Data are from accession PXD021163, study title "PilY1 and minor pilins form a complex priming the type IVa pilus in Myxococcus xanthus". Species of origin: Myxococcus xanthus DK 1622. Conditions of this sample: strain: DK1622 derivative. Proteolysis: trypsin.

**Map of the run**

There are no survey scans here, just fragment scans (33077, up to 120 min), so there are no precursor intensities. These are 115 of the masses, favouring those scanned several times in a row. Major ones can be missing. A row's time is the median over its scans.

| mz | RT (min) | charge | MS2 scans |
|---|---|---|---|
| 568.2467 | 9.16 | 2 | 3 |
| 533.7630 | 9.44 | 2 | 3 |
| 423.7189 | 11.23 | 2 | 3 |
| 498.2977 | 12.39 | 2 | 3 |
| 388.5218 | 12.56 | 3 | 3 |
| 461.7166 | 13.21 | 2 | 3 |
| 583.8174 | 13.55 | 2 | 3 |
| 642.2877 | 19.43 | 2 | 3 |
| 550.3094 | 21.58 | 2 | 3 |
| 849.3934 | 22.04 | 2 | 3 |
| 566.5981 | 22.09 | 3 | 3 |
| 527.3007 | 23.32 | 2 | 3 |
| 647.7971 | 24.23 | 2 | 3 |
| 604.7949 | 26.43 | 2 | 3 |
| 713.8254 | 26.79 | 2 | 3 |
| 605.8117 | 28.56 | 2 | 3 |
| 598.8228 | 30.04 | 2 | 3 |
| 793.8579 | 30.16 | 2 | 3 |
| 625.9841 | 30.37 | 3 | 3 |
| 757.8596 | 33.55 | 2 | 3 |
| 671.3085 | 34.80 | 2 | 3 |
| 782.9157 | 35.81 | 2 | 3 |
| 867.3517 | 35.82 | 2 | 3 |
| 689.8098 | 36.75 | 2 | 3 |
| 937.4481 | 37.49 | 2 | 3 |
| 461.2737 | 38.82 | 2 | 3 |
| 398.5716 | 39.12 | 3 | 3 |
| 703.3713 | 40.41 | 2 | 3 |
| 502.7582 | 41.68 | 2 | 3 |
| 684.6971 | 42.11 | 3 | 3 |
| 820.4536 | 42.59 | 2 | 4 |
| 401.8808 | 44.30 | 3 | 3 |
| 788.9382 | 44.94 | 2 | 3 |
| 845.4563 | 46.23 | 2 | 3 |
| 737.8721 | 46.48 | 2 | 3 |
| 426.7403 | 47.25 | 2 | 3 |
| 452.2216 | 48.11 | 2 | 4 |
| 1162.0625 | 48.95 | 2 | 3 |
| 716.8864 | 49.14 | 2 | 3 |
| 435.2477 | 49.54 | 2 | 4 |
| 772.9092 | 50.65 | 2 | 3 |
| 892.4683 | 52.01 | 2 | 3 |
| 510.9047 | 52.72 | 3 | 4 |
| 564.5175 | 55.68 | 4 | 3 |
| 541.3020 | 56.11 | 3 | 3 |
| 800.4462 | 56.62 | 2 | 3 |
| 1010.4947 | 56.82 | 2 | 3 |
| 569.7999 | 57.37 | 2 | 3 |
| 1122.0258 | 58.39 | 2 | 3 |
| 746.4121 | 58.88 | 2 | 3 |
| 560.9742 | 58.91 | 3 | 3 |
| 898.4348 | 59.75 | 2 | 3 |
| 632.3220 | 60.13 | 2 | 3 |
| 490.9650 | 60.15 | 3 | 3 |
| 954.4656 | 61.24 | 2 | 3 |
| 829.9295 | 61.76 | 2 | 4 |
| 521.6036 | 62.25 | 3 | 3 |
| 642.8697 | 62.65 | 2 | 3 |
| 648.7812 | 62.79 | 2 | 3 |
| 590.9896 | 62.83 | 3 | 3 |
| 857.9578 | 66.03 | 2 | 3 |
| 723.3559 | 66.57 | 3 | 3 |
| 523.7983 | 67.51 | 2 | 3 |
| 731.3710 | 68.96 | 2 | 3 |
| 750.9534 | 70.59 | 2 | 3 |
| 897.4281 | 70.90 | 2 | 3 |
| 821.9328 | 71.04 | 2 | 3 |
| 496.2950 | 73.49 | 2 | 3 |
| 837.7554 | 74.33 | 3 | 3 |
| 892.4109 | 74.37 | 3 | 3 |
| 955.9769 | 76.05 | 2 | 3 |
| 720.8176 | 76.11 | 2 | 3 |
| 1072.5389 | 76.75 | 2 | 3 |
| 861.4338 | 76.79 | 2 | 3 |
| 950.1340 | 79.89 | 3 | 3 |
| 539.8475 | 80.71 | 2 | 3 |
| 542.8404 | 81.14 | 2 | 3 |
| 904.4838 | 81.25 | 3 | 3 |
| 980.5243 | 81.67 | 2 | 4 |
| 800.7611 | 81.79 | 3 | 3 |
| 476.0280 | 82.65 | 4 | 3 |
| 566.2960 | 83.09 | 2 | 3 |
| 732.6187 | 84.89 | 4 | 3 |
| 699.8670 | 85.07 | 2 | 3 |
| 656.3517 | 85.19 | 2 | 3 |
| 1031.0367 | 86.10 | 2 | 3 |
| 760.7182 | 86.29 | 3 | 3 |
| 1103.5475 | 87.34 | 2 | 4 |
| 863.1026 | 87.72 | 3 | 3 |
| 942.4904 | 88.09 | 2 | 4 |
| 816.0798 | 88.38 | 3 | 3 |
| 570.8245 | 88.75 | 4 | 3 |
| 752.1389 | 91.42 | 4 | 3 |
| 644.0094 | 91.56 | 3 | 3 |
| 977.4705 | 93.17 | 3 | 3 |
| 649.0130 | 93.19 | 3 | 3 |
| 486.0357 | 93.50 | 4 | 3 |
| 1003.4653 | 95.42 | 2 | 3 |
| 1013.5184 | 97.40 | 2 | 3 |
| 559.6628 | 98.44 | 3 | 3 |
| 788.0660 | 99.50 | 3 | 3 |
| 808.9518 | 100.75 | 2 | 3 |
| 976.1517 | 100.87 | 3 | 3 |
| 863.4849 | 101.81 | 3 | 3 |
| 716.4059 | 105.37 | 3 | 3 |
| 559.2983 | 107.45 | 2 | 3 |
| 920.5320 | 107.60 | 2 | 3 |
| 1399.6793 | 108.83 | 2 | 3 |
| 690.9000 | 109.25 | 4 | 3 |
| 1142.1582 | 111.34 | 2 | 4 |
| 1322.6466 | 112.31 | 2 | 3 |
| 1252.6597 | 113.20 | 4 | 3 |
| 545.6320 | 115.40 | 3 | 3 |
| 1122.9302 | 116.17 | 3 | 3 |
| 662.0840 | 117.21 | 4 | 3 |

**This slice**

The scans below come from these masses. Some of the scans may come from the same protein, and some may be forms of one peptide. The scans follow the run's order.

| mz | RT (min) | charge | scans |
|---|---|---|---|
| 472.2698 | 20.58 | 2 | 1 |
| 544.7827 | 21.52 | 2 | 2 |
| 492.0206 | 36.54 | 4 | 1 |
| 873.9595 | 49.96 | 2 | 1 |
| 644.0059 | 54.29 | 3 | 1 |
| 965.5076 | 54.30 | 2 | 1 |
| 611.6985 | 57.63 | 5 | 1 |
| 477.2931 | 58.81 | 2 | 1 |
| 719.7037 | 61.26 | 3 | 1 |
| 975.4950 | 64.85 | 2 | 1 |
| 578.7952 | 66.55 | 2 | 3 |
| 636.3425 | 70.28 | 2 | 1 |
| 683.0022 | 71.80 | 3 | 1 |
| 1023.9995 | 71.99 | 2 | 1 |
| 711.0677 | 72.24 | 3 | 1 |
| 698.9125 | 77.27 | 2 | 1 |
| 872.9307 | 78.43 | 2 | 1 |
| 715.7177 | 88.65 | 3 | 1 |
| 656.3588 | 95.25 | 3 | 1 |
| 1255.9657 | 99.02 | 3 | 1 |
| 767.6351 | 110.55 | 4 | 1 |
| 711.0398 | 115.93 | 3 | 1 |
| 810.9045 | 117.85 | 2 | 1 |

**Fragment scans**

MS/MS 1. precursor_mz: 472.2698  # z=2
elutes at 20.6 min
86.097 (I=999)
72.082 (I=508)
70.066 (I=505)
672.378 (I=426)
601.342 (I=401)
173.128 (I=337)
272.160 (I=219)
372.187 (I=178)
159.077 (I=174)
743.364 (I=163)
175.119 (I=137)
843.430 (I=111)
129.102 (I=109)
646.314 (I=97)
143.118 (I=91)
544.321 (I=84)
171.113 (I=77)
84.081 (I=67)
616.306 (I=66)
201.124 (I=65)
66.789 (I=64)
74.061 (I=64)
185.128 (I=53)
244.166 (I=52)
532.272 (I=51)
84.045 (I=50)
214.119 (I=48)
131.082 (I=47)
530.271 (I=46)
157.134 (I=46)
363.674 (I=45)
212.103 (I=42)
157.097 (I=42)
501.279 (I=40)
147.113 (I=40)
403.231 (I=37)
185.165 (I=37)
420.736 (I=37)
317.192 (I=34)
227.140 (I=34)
Identified fragments:
175.119 → y1+ +R
317.192 → y3+ +AA
544.321 → y6+ +GAV
601.342 → y7+ +G
672.378 → y8+ +A
159.077 → b2+ +TG
272.160 → b3+ +L
74.061 → a1+
131.082 → a2+
244.166 → a3+
143.118 → int GL-CO
157.134 → int LA-CO
171.113 → int GL
185.128 → int LA
72.082 → immonium V
86.097 → immonium L/I
Matches: {"TGLAGGAVAAR": 0.99}
From: Oxidoreductase, FAD-binding (MXAN_6357, Q1CYP2)

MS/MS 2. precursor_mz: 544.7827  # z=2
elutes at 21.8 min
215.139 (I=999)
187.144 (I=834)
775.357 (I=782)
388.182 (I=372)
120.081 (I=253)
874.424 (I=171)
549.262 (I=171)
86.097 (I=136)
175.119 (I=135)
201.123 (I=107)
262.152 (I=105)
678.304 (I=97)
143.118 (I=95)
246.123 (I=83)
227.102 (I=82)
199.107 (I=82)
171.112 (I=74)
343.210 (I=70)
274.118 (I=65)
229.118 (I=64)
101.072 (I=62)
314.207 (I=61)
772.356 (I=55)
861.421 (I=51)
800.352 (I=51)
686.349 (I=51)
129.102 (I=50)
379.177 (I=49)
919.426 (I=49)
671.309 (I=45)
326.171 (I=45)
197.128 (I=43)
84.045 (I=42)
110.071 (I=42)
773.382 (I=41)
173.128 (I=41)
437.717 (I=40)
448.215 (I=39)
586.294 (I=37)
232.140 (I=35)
Identified fragments:
175.119 → y1+ +R
262.152 → y2+ +S
448.215 → y4+ +GE
549.262 → y5+ +T
678.304 → y6+ +E
775.357 → y7+ +P
388.182 → y7++
874.424 → y8+ +V
437.717 → y8++
215.139 → b2+ +TI
314.207 → b3+ +V
379.177 → y7-H2O++
197.128 → b2-H2O+
187.144 → a2+
199.107 → int PE-CO
227.102 → int PE
326.171 → int VPE
84.045 → immonium E-H2O
86.097 → immonium L/I
Matches: {"TIVPETGESR": 0.99}
From: TolB protein protein (MXAN_2422, Q1D9N1)

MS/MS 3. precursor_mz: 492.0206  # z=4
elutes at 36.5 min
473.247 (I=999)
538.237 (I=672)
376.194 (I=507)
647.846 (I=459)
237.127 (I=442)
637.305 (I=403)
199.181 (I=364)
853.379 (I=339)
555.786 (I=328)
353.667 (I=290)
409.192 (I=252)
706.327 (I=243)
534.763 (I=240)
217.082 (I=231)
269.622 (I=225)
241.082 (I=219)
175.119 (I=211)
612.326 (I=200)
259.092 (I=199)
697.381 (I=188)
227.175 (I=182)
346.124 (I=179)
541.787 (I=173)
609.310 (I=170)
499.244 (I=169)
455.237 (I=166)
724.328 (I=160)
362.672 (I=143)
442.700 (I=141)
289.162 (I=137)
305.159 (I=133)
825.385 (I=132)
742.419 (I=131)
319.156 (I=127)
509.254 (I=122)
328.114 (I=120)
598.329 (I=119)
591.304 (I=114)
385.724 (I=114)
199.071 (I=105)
Identified fragments:
175.119 → y1+ +R
289.162 → y3+ +GG
376.194 → y4+ +S
473.247 → y5+ +P
237.127 → y5++
742.419 → y8+ +AVV
227.175 → b2+ +LL
555.786 → b9++
612.326 → b10++ +I
647.846 → b11++ +A
697.381 → b12++ +V
455.237 → y5-H2O+
199.181 → a2+
Matches: {"LLALC[Carbamidomethyl]HQHHIAVVPSGGR": 0.99}
From: Oxidoreductase, FAD-binding (MXAN_6357, Q1CYP2)

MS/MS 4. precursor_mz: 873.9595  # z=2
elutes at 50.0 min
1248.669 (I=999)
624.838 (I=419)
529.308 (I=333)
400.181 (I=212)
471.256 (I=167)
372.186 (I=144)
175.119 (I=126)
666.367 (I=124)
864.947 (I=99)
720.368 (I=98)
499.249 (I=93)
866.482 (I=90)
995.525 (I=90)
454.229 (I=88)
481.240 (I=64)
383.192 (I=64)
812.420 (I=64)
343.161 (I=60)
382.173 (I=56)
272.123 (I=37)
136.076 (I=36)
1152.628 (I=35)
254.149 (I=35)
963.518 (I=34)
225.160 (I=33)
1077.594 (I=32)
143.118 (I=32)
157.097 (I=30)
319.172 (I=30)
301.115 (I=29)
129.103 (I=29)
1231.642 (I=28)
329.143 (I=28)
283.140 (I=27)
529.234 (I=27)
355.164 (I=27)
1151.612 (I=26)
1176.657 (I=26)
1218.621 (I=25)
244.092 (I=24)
Identified fragments:
175.119 → y1+ +R
319.172 → y3+ +SG
529.308 → y5+ +PI
666.367 → y6+ +H
866.482 → y8+ +SL
995.525 → y9+ +E
1151.612 → y11+ +GV
1248.669 → y12+ +P
624.838 → y12++
343.161 → b4+
400.181 → b5+ +G
499.249 → b6+ +V
1231.642 → y12-NH3+
382.173 → b5-H2O+
481.240 → b6-H2O+
143.118 → a2+
372.186 → a5+
471.256 → a6+
864.947 → prec-H2O++
129.103 → int GV-CO
157.097 → int GV
244.092 → int AGD
254.149 → int GVP
272.123 → int DGV
301.115 → int AGDG
329.143 → int GDGV
383.192 → int PGVE
Matches: {"VAGDGVPGVESLHPISGR": 0.99}
From: TolB protein protein (MXAN_2422, Q1D9N1)

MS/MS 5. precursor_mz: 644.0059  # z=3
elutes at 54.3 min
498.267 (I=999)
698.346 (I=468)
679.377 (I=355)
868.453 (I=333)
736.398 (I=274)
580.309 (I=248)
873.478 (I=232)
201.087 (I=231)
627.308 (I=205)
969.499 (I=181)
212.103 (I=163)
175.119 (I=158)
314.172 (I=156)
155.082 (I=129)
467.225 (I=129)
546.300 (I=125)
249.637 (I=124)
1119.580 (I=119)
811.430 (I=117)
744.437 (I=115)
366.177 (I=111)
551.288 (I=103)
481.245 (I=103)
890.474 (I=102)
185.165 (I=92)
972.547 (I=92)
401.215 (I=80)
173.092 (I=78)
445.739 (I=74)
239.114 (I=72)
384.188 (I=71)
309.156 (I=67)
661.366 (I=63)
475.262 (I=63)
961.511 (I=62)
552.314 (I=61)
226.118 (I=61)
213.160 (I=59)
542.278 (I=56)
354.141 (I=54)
Identified fragments:
175.119 → y1+ +R
401.215 → y3+ +PE
498.267 → y4+ +P
249.637 → y4++
627.308 → y5+ +E
698.346 → y6+ +A
811.430 → y7+ +L
868.453 → y8+ +G
969.499 → y9+ +T
239.114 → b2+ +HT
354.141 → b3+ +D
467.225 → b4+ +I
580.309 → b5+ +L
679.377 → b6+ +V
736.398 → b7+ +G
890.474 → b9+ +PG
445.739 → b9++
961.511 → b10+ +A
1119.580 → b12+ +TG
384.188 → y3-NH3+
481.245 → y4-NH3+
661.366 → b6-H2O+
551.288 → b12-H2O++
552.314 → a5+
155.082 → int GP
173.092 → int AT
185.165 → int LV-CO
212.103 → int GPG
213.160 → int LV
226.118 → int PGA
Matches: {"HTDILVGPGATGLAEPPER": 0.99}
From: TolB protein protein (MXAN_2422, Q1D9N1)
Likely interfering peptide: AELVEVVAAQTR [z=2] - b2+ 201.087, b3+ 314.172, y4+ 475.262, b5+ 542.278, y5+ 546.300, y7+ 744.437, y8+ 873.478, y9+ 972.547

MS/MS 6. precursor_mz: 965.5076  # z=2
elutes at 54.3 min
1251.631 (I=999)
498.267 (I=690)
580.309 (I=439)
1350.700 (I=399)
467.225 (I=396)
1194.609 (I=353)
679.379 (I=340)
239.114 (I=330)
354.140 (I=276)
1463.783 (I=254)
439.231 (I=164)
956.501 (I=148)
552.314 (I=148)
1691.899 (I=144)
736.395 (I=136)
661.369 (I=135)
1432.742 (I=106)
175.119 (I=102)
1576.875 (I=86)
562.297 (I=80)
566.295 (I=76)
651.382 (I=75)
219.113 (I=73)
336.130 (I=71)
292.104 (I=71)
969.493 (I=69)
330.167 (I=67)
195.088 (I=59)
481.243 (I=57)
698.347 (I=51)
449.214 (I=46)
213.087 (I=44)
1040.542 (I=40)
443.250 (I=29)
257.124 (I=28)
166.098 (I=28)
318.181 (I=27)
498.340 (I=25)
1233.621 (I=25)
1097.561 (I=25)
Same neutral mass as scan 5, at another charge and at about the same time. The peaks in common include scan 5's b4+, b5+, b6+, b7+, y1+, y4+, y6+ and y9+.
Identified fragments:
175.119 → y1+ +R
498.267 → y4+ +PPE
698.347 → y6+ +AE
969.493 → y9+ +TGL
1040.542 → y10+ +A
1097.561 → y11+ +G
1194.609 → y12+ +P
1251.631 → y13+ +G
1350.700 → y14+ +V
1463.783 → y15+ +L
1576.875 → y16+ +I
1691.899 → y17+ +D
239.114 → b2+ +HT
354.140 → b3+ +D
467.225 → b4+ +I
580.309 → b5+ +L
679.379 → b6+ +V
736.395 → b7+ +G
1432.742 → b15+
481.243 → y4-NH3+
1233.621 → y13-H2O+
336.130 → b3-H2O+
449.214 → b4-H2O+
562.297 → b5-H2O+
661.369 → b6-H2O+
439.231 → a4+
552.314 → a5+
651.382 → a6+
956.501 → prec-H2O++
330.167 → int TDI
443.250 → int TDIL
Matches: {"HTDILVGPGATGLAEPPER": 0.99}
From: TolB protein protein (MXAN_2422, Q1D9N1)

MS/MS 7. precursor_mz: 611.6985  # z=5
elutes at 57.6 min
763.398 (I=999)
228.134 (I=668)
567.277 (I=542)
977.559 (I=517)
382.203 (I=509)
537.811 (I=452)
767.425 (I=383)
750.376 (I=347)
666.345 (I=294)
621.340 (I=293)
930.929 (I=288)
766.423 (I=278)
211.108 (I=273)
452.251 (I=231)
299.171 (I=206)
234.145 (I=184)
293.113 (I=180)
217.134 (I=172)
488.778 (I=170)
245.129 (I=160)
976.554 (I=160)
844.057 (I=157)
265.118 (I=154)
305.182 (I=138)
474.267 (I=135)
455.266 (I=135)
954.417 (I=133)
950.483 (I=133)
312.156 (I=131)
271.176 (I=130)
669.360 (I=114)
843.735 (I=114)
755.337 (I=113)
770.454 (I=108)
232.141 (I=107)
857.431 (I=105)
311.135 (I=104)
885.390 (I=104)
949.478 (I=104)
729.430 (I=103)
Identified fragments:
234.145 → y2+ +SK
305.182 → y3+ +A
452.251 → y4+ +F
567.277 → y5+ +D
666.345 → y6+ +V
763.398 → y7+ +P
382.203 → y7++
949.478 → y8+ +W
843.735 → y22+++
228.134 → b2+ +VQ
299.171 → b3+ +A
211.108 → b2-NH3+
271.176 → a3+
312.156 → int PVD
Matches: {"VQAGAVTEAVHHHC[Carbamidomethyl]AEHGLTWPVDFASK": 0.90}
From: Oxidoreductase, FAD-binding (MXAN_6357, Q1CYP2)

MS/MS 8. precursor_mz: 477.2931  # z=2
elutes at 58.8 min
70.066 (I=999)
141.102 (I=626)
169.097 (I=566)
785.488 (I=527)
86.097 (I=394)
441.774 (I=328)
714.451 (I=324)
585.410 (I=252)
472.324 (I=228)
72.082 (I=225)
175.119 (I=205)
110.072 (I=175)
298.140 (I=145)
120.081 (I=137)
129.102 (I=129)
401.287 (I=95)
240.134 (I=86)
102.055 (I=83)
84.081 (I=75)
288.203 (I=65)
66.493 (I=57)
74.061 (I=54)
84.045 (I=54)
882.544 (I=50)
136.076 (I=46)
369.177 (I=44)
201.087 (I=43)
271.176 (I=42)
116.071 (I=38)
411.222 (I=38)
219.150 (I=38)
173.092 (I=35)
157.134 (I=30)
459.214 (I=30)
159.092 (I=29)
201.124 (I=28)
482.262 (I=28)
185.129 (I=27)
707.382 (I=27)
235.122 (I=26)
Identified fragments:
175.119 → y1+ +R
288.203 → y2+ +L
401.287 → y3+ +L
472.324 → y4+ +A
585.410 → y5+ +L
714.451 → y6+ +E
785.488 → y7+ +A
882.544 → y8+ +P
441.774 → y8++
169.097 → b2+ +AP
240.134 → b3+ +A
369.177 → b4+ +E
482.262 → b5+ +L
271.176 → y2-NH3+
141.102 → a2+
157.134 → int LA-CO
173.092 → int AE-CO
185.129 → int LA
201.087 → int AE
298.140 → int PAE
411.222 → int PAEL
70.066 → immonium P
84.045 → immonium E-H2O
86.097 → immonium L/I
102.055 → immonium E
Matches: {"APAELALLR": 0.99}
From: Oxidoreductase, FAD-binding (MXAN_6357, Q1CYP2)

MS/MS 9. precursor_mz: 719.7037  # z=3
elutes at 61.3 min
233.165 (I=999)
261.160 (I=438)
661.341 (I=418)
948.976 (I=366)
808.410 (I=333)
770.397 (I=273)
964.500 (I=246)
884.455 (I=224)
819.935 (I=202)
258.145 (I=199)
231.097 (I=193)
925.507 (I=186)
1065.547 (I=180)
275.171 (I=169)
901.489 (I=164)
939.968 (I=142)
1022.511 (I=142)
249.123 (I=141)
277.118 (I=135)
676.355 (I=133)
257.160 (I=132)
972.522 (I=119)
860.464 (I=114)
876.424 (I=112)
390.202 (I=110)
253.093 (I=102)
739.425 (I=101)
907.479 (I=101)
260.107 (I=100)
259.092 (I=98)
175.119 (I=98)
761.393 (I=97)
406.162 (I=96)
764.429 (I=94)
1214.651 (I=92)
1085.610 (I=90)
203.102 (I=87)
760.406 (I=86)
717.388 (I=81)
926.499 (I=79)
Identified fragments:
275.171 → y2+ +QK
764.429 → y6+
901.489 → y7+ +H
972.522 → y8+ +A
1085.610 → y9+ +L
1214.651 → y10+ +E
676.355 → y11++ +H
770.397 → y13++ +ST
819.935 → y14++ +V
884.455 → y15++ +E
948.976 → y16++ +E
1022.511 → y17++ +F
261.160 → b2+ +LF
390.202 → b3+ +E
257.160 → y2-H2O+
258.145 → y2-NH3+
761.393 → y13-H2O++
939.968 → y16-H2O++
876.424 → b15-H2O++
233.165 → a2+
231.097 → int EE-CO
249.123 → int FT
259.092 → int EE
277.118 → int FE
406.162 → int FEE
Matches: {"LFEEVSTHELAHQFTIQK": 0.99}
From: TolB protein protein (MXAN_2422, Q1D9N1)

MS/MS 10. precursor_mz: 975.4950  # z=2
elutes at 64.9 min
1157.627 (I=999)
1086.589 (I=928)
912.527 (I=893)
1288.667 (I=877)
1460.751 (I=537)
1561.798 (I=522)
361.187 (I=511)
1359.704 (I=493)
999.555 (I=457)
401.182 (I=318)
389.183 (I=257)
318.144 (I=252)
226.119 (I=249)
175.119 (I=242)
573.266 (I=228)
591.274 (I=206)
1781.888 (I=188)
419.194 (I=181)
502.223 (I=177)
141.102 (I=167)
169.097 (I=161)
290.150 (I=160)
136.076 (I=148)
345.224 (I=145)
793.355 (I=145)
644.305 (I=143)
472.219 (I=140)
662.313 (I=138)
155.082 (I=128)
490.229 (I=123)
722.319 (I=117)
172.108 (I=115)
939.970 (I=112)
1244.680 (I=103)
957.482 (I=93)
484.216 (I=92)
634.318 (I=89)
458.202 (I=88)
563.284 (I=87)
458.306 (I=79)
Identified fragments:
175.119 → y1+ +R
345.224 → y3+ +GL
458.306 → y4+ +L
912.527 → y9+
999.555 → y10+ +S
1086.589 → y11+ +S
1157.627 → y12+ +A
1288.667 → y13+ +M
1359.704 → y14+ +A
1460.751 → y15+ +T
1561.798 → y16+ +T
1781.888 → y18+ +GY
939.970 → y19++ +P
169.097 → b2+ +AP
226.119 → b3+ +G
389.183 → b4+ +Y
490.229 → b5+ +T
591.274 → b6+ +T
662.313 → b7+ +A
793.355 → b8+ +M
472.219 → b5-H2O+
573.266 → b6-H2O+
644.305 → b7-H2O+
141.102 → a2+
361.187 → a4+
563.284 → a6+
634.318 → a7+
155.082 → int PG
318.144 → int PGY
419.194 → int PGYT
136.076 → immonium Y
Matches: {"APGYTTAMASSPSGNVLGLR": 0.99}
From: TolB protein protein (MXAN_2422, Q1D9N1)

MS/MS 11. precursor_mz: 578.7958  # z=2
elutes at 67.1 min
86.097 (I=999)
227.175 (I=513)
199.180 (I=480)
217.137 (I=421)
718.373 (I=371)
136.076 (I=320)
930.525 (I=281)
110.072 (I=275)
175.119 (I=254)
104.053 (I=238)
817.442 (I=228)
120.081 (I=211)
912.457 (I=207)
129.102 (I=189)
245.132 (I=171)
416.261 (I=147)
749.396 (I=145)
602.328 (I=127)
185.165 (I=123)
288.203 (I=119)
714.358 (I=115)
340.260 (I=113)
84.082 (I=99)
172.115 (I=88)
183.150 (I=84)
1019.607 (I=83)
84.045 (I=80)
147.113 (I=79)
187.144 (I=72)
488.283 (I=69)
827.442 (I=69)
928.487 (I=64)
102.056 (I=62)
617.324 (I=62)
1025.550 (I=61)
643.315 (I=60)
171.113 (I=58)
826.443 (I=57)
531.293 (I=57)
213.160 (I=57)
Identified fragments:
175.119 → y1+ +R
288.203 → y2+ +L
416.261 → y4+ +AG
531.293 → y5+ +D
602.328 → y6+ +A
749.396 → y7+ +F
912.457 → y8+ +Y
1025.550 → y9+ +L
245.132 → b2+ +ML
217.137 → a2+
171.113 → int GL
86.097 → immonium L/I
104.053 → immonium M
120.081 → immonium F
136.076 → immonium Y
Matches: {"MLYFADAGLR": 0.99}
From: ABC-type uncharacterized transport system domain-containing protein (MXAN_4880, Q1D2T6)
Likely interfering peptide: LLLVTEAEIR [z=2] - b2+ 227.175, b3+ 340.260, y4+ 488.283, y5+ 617.324, y6+ 718.373, y7+ 817.442, y8+ 930.525

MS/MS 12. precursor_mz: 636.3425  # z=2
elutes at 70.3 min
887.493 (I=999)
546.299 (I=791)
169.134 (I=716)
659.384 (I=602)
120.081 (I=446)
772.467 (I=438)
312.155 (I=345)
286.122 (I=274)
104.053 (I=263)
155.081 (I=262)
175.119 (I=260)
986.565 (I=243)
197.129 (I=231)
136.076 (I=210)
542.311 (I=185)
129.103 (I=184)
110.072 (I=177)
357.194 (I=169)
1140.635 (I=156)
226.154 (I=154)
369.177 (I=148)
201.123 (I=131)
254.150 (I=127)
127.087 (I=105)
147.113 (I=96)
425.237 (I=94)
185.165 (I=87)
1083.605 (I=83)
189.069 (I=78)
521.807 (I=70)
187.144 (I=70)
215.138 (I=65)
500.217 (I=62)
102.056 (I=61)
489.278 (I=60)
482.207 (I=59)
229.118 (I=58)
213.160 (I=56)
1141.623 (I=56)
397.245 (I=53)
Identified fragments:
175.119 → y1+ +R
489.278 → y4+ +NTV
546.299 → y5+ +G
659.384 → y6+ +L
772.467 → y7+ +L
887.493 → y8+ +D
986.565 → y9+ +V
542.311 → y10++ +P
1140.635 → y11+ +G
189.069 → b2+ +MG
286.122 → b3+ +P
500.217 → b5+ +VD
482.207 → b5-H2O+
127.087 → int GP-CO
155.081 → int GP
169.134 → int PV-CO
197.129 → int PV
201.123 → int TV
229.118 → int DL
254.150 → int GPV
312.155 → int PVD
369.177 → int GPVD
425.237 → int PVDL
104.053 → immonium M
Matches: {"MGPVDLLGNTVR": 0.99}
From: Oxidoreductase, FAD-binding (MXAN_6357, Q1CYP2)

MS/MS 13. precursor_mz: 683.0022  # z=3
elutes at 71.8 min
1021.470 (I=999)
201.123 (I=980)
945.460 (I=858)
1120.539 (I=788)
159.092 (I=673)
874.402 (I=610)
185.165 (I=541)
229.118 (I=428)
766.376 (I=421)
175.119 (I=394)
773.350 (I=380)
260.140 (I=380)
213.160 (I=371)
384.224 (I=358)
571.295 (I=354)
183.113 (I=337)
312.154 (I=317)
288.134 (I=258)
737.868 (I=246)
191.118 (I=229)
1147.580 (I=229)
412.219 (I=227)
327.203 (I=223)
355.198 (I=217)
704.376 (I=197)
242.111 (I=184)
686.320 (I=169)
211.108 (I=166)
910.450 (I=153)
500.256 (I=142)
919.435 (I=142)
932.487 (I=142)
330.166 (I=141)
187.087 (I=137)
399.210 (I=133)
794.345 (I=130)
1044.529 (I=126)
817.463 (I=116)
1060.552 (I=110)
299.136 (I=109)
Identified fragments:
175.119 → y1+ +R
399.210 → y3+ +SH
500.256 → y4+ +T
571.295 → y5+ +A
686.320 → y6+ +D
773.350 → y7+ +S
874.402 → y8+ +T
1021.470 → y9+ +F
1120.539 → y10+ +V
737.868 → y14++
766.376 → y15++ +G
229.118 → b2+ +EV
330.166 → b3+ +T
211.108 → b2-H2O+
312.154 → b3-H2O+
201.123 → a2+
185.165 → int IV-CO
213.160 → int IV
242.111 → int GPS
260.140 → int TW-CO
288.134 → int TW
299.136 → int GPSG
355.198 → int PSGI
159.092 → immonium W
Matches: {"EVTWGPSGIVFTSDATSHR": 0.95}
From: TolB protein protein (MXAN_2422, Q1D9N1)
Likely interfering peptide: AFSGADIEAVMVR [z=2] - y6+ 704.376, y7+ 817.463, y8+ 932.487, y10+ 1060.552, y11+ 1147.580

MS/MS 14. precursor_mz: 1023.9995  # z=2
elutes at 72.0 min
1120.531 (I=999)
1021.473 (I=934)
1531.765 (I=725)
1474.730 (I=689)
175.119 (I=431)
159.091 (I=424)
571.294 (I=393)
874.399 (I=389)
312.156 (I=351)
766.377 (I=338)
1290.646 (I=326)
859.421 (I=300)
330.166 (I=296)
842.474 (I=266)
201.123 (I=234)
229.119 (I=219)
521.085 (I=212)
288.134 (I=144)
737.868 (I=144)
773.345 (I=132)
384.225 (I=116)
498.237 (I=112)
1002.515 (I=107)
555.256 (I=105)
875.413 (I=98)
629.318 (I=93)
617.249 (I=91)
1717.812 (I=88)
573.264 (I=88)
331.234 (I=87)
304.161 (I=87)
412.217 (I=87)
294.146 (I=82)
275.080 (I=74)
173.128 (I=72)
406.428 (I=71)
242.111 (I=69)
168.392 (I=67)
The same neutral mass as scan 13, in a different charge state and at about the same time. Shared peaks include scan 13's y1+, y5+, y7+, y8+, y9+, y10+, y14++ and y15++.
Identified fragments:
175.119 → y1+ +R
571.294 → y5+
773.345 → y7+ +SD
874.399 → y8+ +T
1021.473 → y9+ +F
1120.531 → y10+ +V
1290.646 → y12+ +GI
1474.730 → y14+ +PS
737.868 → y14++
1531.765 → y15+ +G
766.377 → y15++
1717.812 → y16+ +W
859.421 → y16++
229.119 → b2+ +EV
330.166 → b3+ +T
573.264 → b5+ +WG
312.156 → b3-H2O+
498.237 → b4-H2O+
555.256 → b5-H2O+
201.123 → a2+
288.134 → int TW
159.091 → immonium W
Matches: {"EVTWGPSGIVFTSDATSHR": 0.98}
From: TolB protein protein (MXAN_2422, Q1D9N1)

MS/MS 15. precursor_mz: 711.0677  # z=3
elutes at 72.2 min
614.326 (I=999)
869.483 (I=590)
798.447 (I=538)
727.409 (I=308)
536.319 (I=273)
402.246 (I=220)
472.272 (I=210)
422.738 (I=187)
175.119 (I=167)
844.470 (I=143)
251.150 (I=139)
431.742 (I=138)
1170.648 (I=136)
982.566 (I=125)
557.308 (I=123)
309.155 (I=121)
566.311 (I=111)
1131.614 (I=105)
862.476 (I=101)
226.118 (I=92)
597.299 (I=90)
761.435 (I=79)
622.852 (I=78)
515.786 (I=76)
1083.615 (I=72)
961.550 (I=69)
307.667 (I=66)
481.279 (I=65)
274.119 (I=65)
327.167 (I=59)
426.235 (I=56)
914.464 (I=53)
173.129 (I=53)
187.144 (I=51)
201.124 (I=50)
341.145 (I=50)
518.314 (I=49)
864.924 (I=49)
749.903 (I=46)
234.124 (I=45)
Identified fragments:
175.119 → y1+ +R
402.246 → y3+ +QV
614.326 → y5+ +PD
307.667 → y5++
727.409 → y6+ +I
798.447 → y7+ +A
869.483 → y8+ +A
982.566 → y9+ +L
1083.615 → y10+ +T
1170.648 → y11+ +S
251.150 → b2+ +IH
536.319 → b5+ +TLA
761.435 → b7+ +PQ
862.476 → b8+ +T
431.742 → b8++
961.550 → b9+ +V
481.279 → b9++
597.299 → y5-NH3+
844.470 → b8-H2O+
422.738 → b8-H2O++
472.272 → b9-H2O++
515.786 → b10-H2O++
1131.614 → b11-H2O+
566.311 → b11-H2O++
622.852 → b12-H2O++
173.129 → int TV-CO
201.124 → int TV
226.118 → int PQ
309.155 → int PQT-H2O
327.167 → int PQT
341.145 → int PDQ
426.235 → int PQTV
Matches: {"IHTLAPQTVSTLAAIPDQVR": 0.99}
From: ABC-type uncharacterized transport system domain-containing protein (MXAN_4880, Q1D2T6)

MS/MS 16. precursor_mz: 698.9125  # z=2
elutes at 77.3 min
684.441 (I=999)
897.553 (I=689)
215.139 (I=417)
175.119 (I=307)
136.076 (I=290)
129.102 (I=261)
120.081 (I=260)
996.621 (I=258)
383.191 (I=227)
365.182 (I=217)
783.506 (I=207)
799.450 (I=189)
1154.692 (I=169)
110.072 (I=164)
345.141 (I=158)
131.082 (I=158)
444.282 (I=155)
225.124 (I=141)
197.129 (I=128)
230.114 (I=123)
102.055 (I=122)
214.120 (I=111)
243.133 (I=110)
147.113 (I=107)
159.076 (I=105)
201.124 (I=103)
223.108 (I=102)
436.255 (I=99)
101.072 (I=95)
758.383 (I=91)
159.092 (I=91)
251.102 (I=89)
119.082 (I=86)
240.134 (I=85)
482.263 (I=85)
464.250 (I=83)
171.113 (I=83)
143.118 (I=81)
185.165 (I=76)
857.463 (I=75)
Identified fragments:
175.119 → y1+ +R
684.441 → y6+
783.506 → y7+ +V
897.553 → y8+ +N
996.621 → y9+ +V
1154.692 → y11+ +GT
243.133 → b2+ +EL
225.124 → b2-H2O+
383.191 → b4-H2O+
482.263 → b5-H2O+
102.055 → a1+
215.139 → a2+
131.082 → int GT-CO
143.118 → int LG-CO
159.076 → int GT
171.113 → int LG
197.129 → int VP
201.124 → int TV
214.120 → int VN
Matches: {"ELGTVNVPSLVIR": 0.99}
From: Hydrolase, alpha/beta fold family (MXAN_4583, Q1D3M2)

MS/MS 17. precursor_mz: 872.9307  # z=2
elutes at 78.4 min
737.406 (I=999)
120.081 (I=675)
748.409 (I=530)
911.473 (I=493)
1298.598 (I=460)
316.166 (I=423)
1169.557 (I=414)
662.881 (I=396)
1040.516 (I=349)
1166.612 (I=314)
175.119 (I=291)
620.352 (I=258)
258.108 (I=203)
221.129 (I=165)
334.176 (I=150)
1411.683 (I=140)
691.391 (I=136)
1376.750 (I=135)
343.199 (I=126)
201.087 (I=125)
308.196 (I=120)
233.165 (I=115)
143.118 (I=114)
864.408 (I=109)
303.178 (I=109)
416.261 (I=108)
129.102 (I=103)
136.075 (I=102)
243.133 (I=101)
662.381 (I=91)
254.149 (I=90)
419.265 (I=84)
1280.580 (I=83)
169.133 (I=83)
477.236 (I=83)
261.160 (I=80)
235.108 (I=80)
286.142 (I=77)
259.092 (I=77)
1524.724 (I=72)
Identified fragments:
175.119 → y1+ +R
303.178 → y2+ +Q
416.261 → y3+ +I
620.352 → y5+ +GF
691.391 → y6+ +A
748.409 → y7+ +G
911.473 → y8+ +Y
1040.516 → y9+ +E
1169.557 → y10+ +E
1298.598 → y11+ +E
1411.683 → y12+ +L
334.176 → b3+ +VSF
1280.580 → y11-H2O+
316.166 → b3-H2O+
233.165 → int FL-CO
235.108 → int SF
243.133 → int LE
259.092 → int EE
261.160 → int FL
477.236 → int SFLE
120.081 → immonium F
136.075 → immonium Y
Matches: {"VSFLEEEYGAGFIQR": 0.99}
From: TolB protein protein (MXAN_2422, Q1D9N1)

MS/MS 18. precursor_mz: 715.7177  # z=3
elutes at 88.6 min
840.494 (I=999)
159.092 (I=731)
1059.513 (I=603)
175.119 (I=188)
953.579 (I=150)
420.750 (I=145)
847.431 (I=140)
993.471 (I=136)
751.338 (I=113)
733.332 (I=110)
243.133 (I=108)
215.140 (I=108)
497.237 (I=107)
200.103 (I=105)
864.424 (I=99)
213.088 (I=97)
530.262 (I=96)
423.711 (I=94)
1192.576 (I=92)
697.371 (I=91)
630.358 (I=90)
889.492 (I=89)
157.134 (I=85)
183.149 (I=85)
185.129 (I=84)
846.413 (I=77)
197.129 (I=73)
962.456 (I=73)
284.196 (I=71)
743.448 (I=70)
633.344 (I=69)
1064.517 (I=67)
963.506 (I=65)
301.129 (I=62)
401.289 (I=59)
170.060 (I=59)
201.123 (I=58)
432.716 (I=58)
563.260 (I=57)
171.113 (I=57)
Identified fragments:
175.119 → y1+ +R
401.289 → y3+ +II
630.358 → y5+ +ND
743.448 → y6+ +L
840.494 → y7+ +P
420.750 → y7++
953.579 → y8+ +L
301.129 → b2+ +HY
563.260 → b4+ +VY
751.338 → b6+ +ST
864.424 → b7+ +L
432.716 → b7++
993.471 → b8+ +E
497.237 → b8++
733.332 → b6-H2O+
846.413 → b7-H2O+
423.711 → b7-H2O++
197.129 → int TL-H2O
200.103 → int AQ
215.140 → int TL
243.133 → int LE
Matches: {"HYVYSTLEAQLPLNDIIR": 0.99}
From: TolB protein protein (MXAN_2422, Q1D9N1)

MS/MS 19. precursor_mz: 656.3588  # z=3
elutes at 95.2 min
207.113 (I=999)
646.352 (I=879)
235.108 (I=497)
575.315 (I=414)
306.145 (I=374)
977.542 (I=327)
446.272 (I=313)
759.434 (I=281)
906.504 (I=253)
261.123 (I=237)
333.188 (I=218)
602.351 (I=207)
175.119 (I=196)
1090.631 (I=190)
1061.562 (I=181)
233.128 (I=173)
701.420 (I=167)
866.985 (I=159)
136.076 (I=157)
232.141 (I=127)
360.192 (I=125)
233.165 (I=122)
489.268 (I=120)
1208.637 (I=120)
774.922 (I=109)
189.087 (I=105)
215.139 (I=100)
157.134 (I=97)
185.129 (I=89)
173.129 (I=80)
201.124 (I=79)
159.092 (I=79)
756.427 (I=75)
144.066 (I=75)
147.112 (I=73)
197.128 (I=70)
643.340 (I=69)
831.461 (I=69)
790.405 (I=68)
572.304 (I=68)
Identified fragments:
175.119 → y1+ +R
232.141 → y2+ +G
333.188 → y3+ +T
446.272 → y4+ +I
575.315 → y5+ +E
646.352 → y6+ +A
759.434 → y7+ +I
906.504 → y8+ +F
977.542 → y9+ +A
1090.631 → y10+ +L
774.922 → y14++
831.461 → y15++ +L
866.985 → y16++ +A
235.108 → b2+ +SF
306.145 → b3+ +A
1061.562 → b10+
1208.637 → b11+ +F
207.113 → a2+
157.134 → int AL-CO
185.129 → int AL
197.128 → int LT-H2O
215.139 → int LT
Matches: {"SFALTNDKLAFIAEITGR": 0.99}
From: TolB protein protein (MXAN_2422, Q1D9N1)

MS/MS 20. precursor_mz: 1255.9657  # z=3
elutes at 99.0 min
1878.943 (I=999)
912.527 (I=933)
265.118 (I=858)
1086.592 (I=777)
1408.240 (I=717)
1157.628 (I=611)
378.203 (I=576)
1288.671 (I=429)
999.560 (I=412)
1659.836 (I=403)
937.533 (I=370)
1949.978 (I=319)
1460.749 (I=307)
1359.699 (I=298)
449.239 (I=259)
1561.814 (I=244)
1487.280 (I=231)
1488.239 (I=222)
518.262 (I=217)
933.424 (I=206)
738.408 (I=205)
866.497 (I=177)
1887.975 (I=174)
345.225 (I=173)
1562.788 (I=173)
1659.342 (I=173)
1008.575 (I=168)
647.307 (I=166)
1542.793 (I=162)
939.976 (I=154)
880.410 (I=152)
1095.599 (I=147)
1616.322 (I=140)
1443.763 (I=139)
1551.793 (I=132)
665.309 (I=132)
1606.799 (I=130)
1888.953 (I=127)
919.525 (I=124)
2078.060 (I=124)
Compared with scan 10, this peptide measures about 1815.90 Da heavier. Shared peaks include that scan's y9+, y10+, y11+, y12+, y13+, y14+, y16+ and y19++.
Identified fragments:
345.225 → y3+ +GLR
912.527 → y9+
999.560 → y10+ +S
1086.592 → y11+ +S
1157.628 → y12+ +A
1288.671 → y13+ +M
1359.699 → y14+ +A
1561.814 → y16+ +TT
1878.943 → y19+ +PGY
939.976 → y19++
1949.978 → y20+ +A
2078.060 → y21+ +K
1408.240 → y28++
1443.763 → y29++ +A
1487.280 → y30++ +S
1659.342 → y33++ +SEQ
265.118 → b2+ +TY
378.203 → b3+ +L
449.239 → b4+ +A
665.309 → b6+ +SE
880.410 → b8+ +QS
1887.975 → b18+
1542.793 → y31-NH3++
518.262 → b5-H2O+
647.307 → b6-H2O+
933.424 → b9-H2O+
1659.836 → y33++ M+1
Matches: {"TYLASEQSAPALDLLDKAPGYTTAMASSPSGNVLGLR": 0.90}
From: TolB protein protein (MXAN_2422, Q1D9N1)

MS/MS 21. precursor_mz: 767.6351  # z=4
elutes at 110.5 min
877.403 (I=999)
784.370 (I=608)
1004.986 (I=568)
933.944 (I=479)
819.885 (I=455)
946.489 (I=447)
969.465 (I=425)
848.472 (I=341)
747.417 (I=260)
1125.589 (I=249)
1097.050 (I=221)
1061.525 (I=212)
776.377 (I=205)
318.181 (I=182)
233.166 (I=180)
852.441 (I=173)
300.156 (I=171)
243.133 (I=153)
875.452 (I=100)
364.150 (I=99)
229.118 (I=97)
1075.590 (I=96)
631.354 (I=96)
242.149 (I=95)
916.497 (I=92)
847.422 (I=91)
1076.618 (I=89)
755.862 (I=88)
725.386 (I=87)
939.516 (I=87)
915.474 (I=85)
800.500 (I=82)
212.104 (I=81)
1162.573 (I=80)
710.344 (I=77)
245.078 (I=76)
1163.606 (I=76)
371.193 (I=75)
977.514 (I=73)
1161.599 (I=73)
Identified fragments:
725.386 → y5+
755.862 → y13++
784.370 → y14++ +G
819.885 → y15++ +A
877.403 → y16++ +D
933.944 → y17++ +I
969.465 → y18++ +A
1004.986 → y19++ +A
1061.525 → y20++ +I
1097.050 → y21++ +A
318.181 → b3+ +VAF
875.452 → b8+
946.489 → b9+ +A
229.118 → int DL
243.133 → int LE
300.156 → int AID
371.193 → int AAID
Matches: {"VAFLSDLEAIAAIDAGGVGEGRDDLWNHR": 0.90}
From: TolB protein protein (MXAN_2422, Q1D9N1)

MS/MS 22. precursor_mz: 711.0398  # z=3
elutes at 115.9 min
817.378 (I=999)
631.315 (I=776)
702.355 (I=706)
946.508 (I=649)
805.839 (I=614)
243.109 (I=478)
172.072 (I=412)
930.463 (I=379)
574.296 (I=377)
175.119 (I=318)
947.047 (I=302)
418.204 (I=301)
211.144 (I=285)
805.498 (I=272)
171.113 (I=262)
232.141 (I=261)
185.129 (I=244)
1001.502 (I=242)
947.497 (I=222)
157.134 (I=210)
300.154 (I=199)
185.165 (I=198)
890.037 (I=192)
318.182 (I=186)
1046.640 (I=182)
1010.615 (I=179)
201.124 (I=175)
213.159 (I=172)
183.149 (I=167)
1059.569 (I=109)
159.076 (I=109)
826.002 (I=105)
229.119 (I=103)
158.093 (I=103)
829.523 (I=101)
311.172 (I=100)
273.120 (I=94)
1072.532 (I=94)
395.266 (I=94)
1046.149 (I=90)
Identified fragments:
175.119 → y1+ +R
232.141 → y2+ +G
418.204 → y4+ +GE
574.296 → y6+ +GV
631.315 → y7+ +G
702.355 → y8+ +A
817.378 → y9+ +D
930.463 → y10+ +I
1001.502 → y11+ +A
1072.532 → y12+ +A
171.113 → b2+ +VA
318.182 → b3+ +F
1059.569 → b10+
158.093 → y1-NH3+
157.134 → int AI-CO
185.129 → int AI
201.124 → int LS
229.119 → int DL
300.154 → int AID
Matches: {"VAFLSDLEAIAAIDAGGVGEGR": 0.99}
From: TolB protein protein (MXAN_2422, Q1D9N1)

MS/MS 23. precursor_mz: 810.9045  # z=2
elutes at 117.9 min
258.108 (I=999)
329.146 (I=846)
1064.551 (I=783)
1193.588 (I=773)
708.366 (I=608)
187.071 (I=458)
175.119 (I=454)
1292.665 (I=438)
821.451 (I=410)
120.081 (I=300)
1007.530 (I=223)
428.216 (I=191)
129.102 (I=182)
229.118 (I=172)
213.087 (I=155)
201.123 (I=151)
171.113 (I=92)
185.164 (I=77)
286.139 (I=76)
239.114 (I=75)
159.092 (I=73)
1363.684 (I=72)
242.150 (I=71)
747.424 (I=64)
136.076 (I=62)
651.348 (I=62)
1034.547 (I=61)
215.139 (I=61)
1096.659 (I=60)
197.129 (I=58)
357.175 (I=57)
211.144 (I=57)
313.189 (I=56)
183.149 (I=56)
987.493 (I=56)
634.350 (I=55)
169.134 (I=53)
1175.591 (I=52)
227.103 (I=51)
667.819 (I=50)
Identified fragments:
175.119 → y1+ +R
651.348 → y5+
708.366 → y6+ +G
821.451 → y7+ +L
1007.530 → y8+ +W
1064.551 → y9+ +G
1193.588 → y10+ +E
1292.665 → y11+ +V
187.071 → b2+ +DA
258.108 → b3+ +A
329.146 → b4+ +A
428.216 → b5+ +V
1175.591 → y10-H2O+
171.113 → int AV
201.123 → int SL
229.118 → int VE
242.150 → int AAV
286.139 → int VEG
313.189 → int AAAV
357.175 → int AVEG
120.081 → immonium F
159.092 → immonium W
Matches: {"DAAAVEGWLGSLFER": 0.99}
From: Oxidoreductase, FAD-binding (MXAN_6357, Q1CYP2)

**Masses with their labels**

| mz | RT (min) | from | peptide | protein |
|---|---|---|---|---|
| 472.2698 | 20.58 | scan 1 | TGLAGGAVAAR | Oxidoreductase, FAD-binding (Q1CYP2) |
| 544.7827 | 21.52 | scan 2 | TIVPETGESR | TolB protein protein (Q1D9N1) |
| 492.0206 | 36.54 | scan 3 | LLALC[Carbamidomethyl]HQHHIAVVPSGGR | Oxidoreductase, FAD-binding (Q1CYP2) |
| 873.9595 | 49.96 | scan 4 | VAGDGVPGVESLHPISGR | TolB protein protein (Q1D9N1) |
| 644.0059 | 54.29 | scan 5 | HTDILVGPGATGLAEPPER | TolB protein protein (Q1D9N1) |
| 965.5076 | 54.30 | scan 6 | HTDILVGPGATGLAEPPER | TolB protein protein (Q1D9N1) |
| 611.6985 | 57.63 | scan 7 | VQAGAVTEAVHHHC[Carbamidomethyl]AEHGLTWPVDFASK | Oxidoreductase, FAD-binding (Q1CYP2) |
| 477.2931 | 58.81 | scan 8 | APAELALLR | Oxidoreductase, FAD-binding (Q1CYP2) |
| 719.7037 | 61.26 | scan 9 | LFEEVSTHELAHQFTIQK | TolB protein protein (Q1D9N1) |
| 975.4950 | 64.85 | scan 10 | APGYTTAMASSPSGNVLGLR | TolB protein protein (Q1D9N1) |
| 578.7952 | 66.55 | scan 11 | MLYFADAGLR | ABC-type uncharacterized transport system domain-containing protein (Q1D2T6) |
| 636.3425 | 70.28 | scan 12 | MGPVDLLGNTVR | Oxidoreductase, FAD-binding (Q1CYP2) |
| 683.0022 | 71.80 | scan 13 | EVTWGPSGIVFTSDATSHR | TolB protein protein (Q1D9N1) |
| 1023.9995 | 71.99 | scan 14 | EVTWGPSGIVFTSDATSHR | TolB protein protein (Q1D9N1) |
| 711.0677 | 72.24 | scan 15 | IHTLAPQTVSTLAAIPDQVR | ABC-type uncharacterized transport system domain-containing protein (Q1D2T6) |
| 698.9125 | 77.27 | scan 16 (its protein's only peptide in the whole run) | ELGTVNVPSLVIR | Hydrolase, alpha/beta fold family (Q1D3M2) (rests on one peptide) |
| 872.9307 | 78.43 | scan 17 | VSFLEEEYGAGFIQR | TolB protein protein (Q1D9N1) |
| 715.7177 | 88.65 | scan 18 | HYVYSTLEAQLPLNDIIR | TolB protein protein (Q1D9N1) |
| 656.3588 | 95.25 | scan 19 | SFALTNDKLAFIAEITGR | TolB protein protein (Q1D9N1) |
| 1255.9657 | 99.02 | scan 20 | TYLASEQSAPALDLLDKAPGYTTAMASSPSGNVLGLR | TolB protein protein (Q1D9N1) |
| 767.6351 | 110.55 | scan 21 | VAFLSDLEAIAAIDAGGVGEGRDDLWNHR | TolB protein protein (Q1D9N1) |
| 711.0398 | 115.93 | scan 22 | VAFLSDLEAIAAIDAGGVGEGR | TolB protein protein (Q1D9N1) |
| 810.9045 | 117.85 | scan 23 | DAAAVEGWLGSLFER | Oxidoreductase, FAD-binding (Q1CYP2) |

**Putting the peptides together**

- Scans 1, 3, 7, 8, 12 and 23: 6 peptides of Oxidoreductase, FAD-binding (MXAN_6357, Q1CYP2). These scans cover residues 60-88, 101-140, 292-306 and 440-448 of its 468 residues.
- Scans 2, 4, 5, 6, 9, 10, 13, 14, 17, 18, 19, 20, 21 and 22: 12 peptides of TolB protein protein (MXAN_2422, Q1D9N1). These scans cover residues 47-65, 316-333, 413-427, 477-523, 538-573, 681-699 and 1093-1139 of its 1225 residues.
- Scans 11 and 15: 2 peptides of ABC-type uncharacterized transport system domain-containing protein (MXAN_4880, Q1D2T6). These scans cover residues 104-123 and 301-310 of its 523 residues.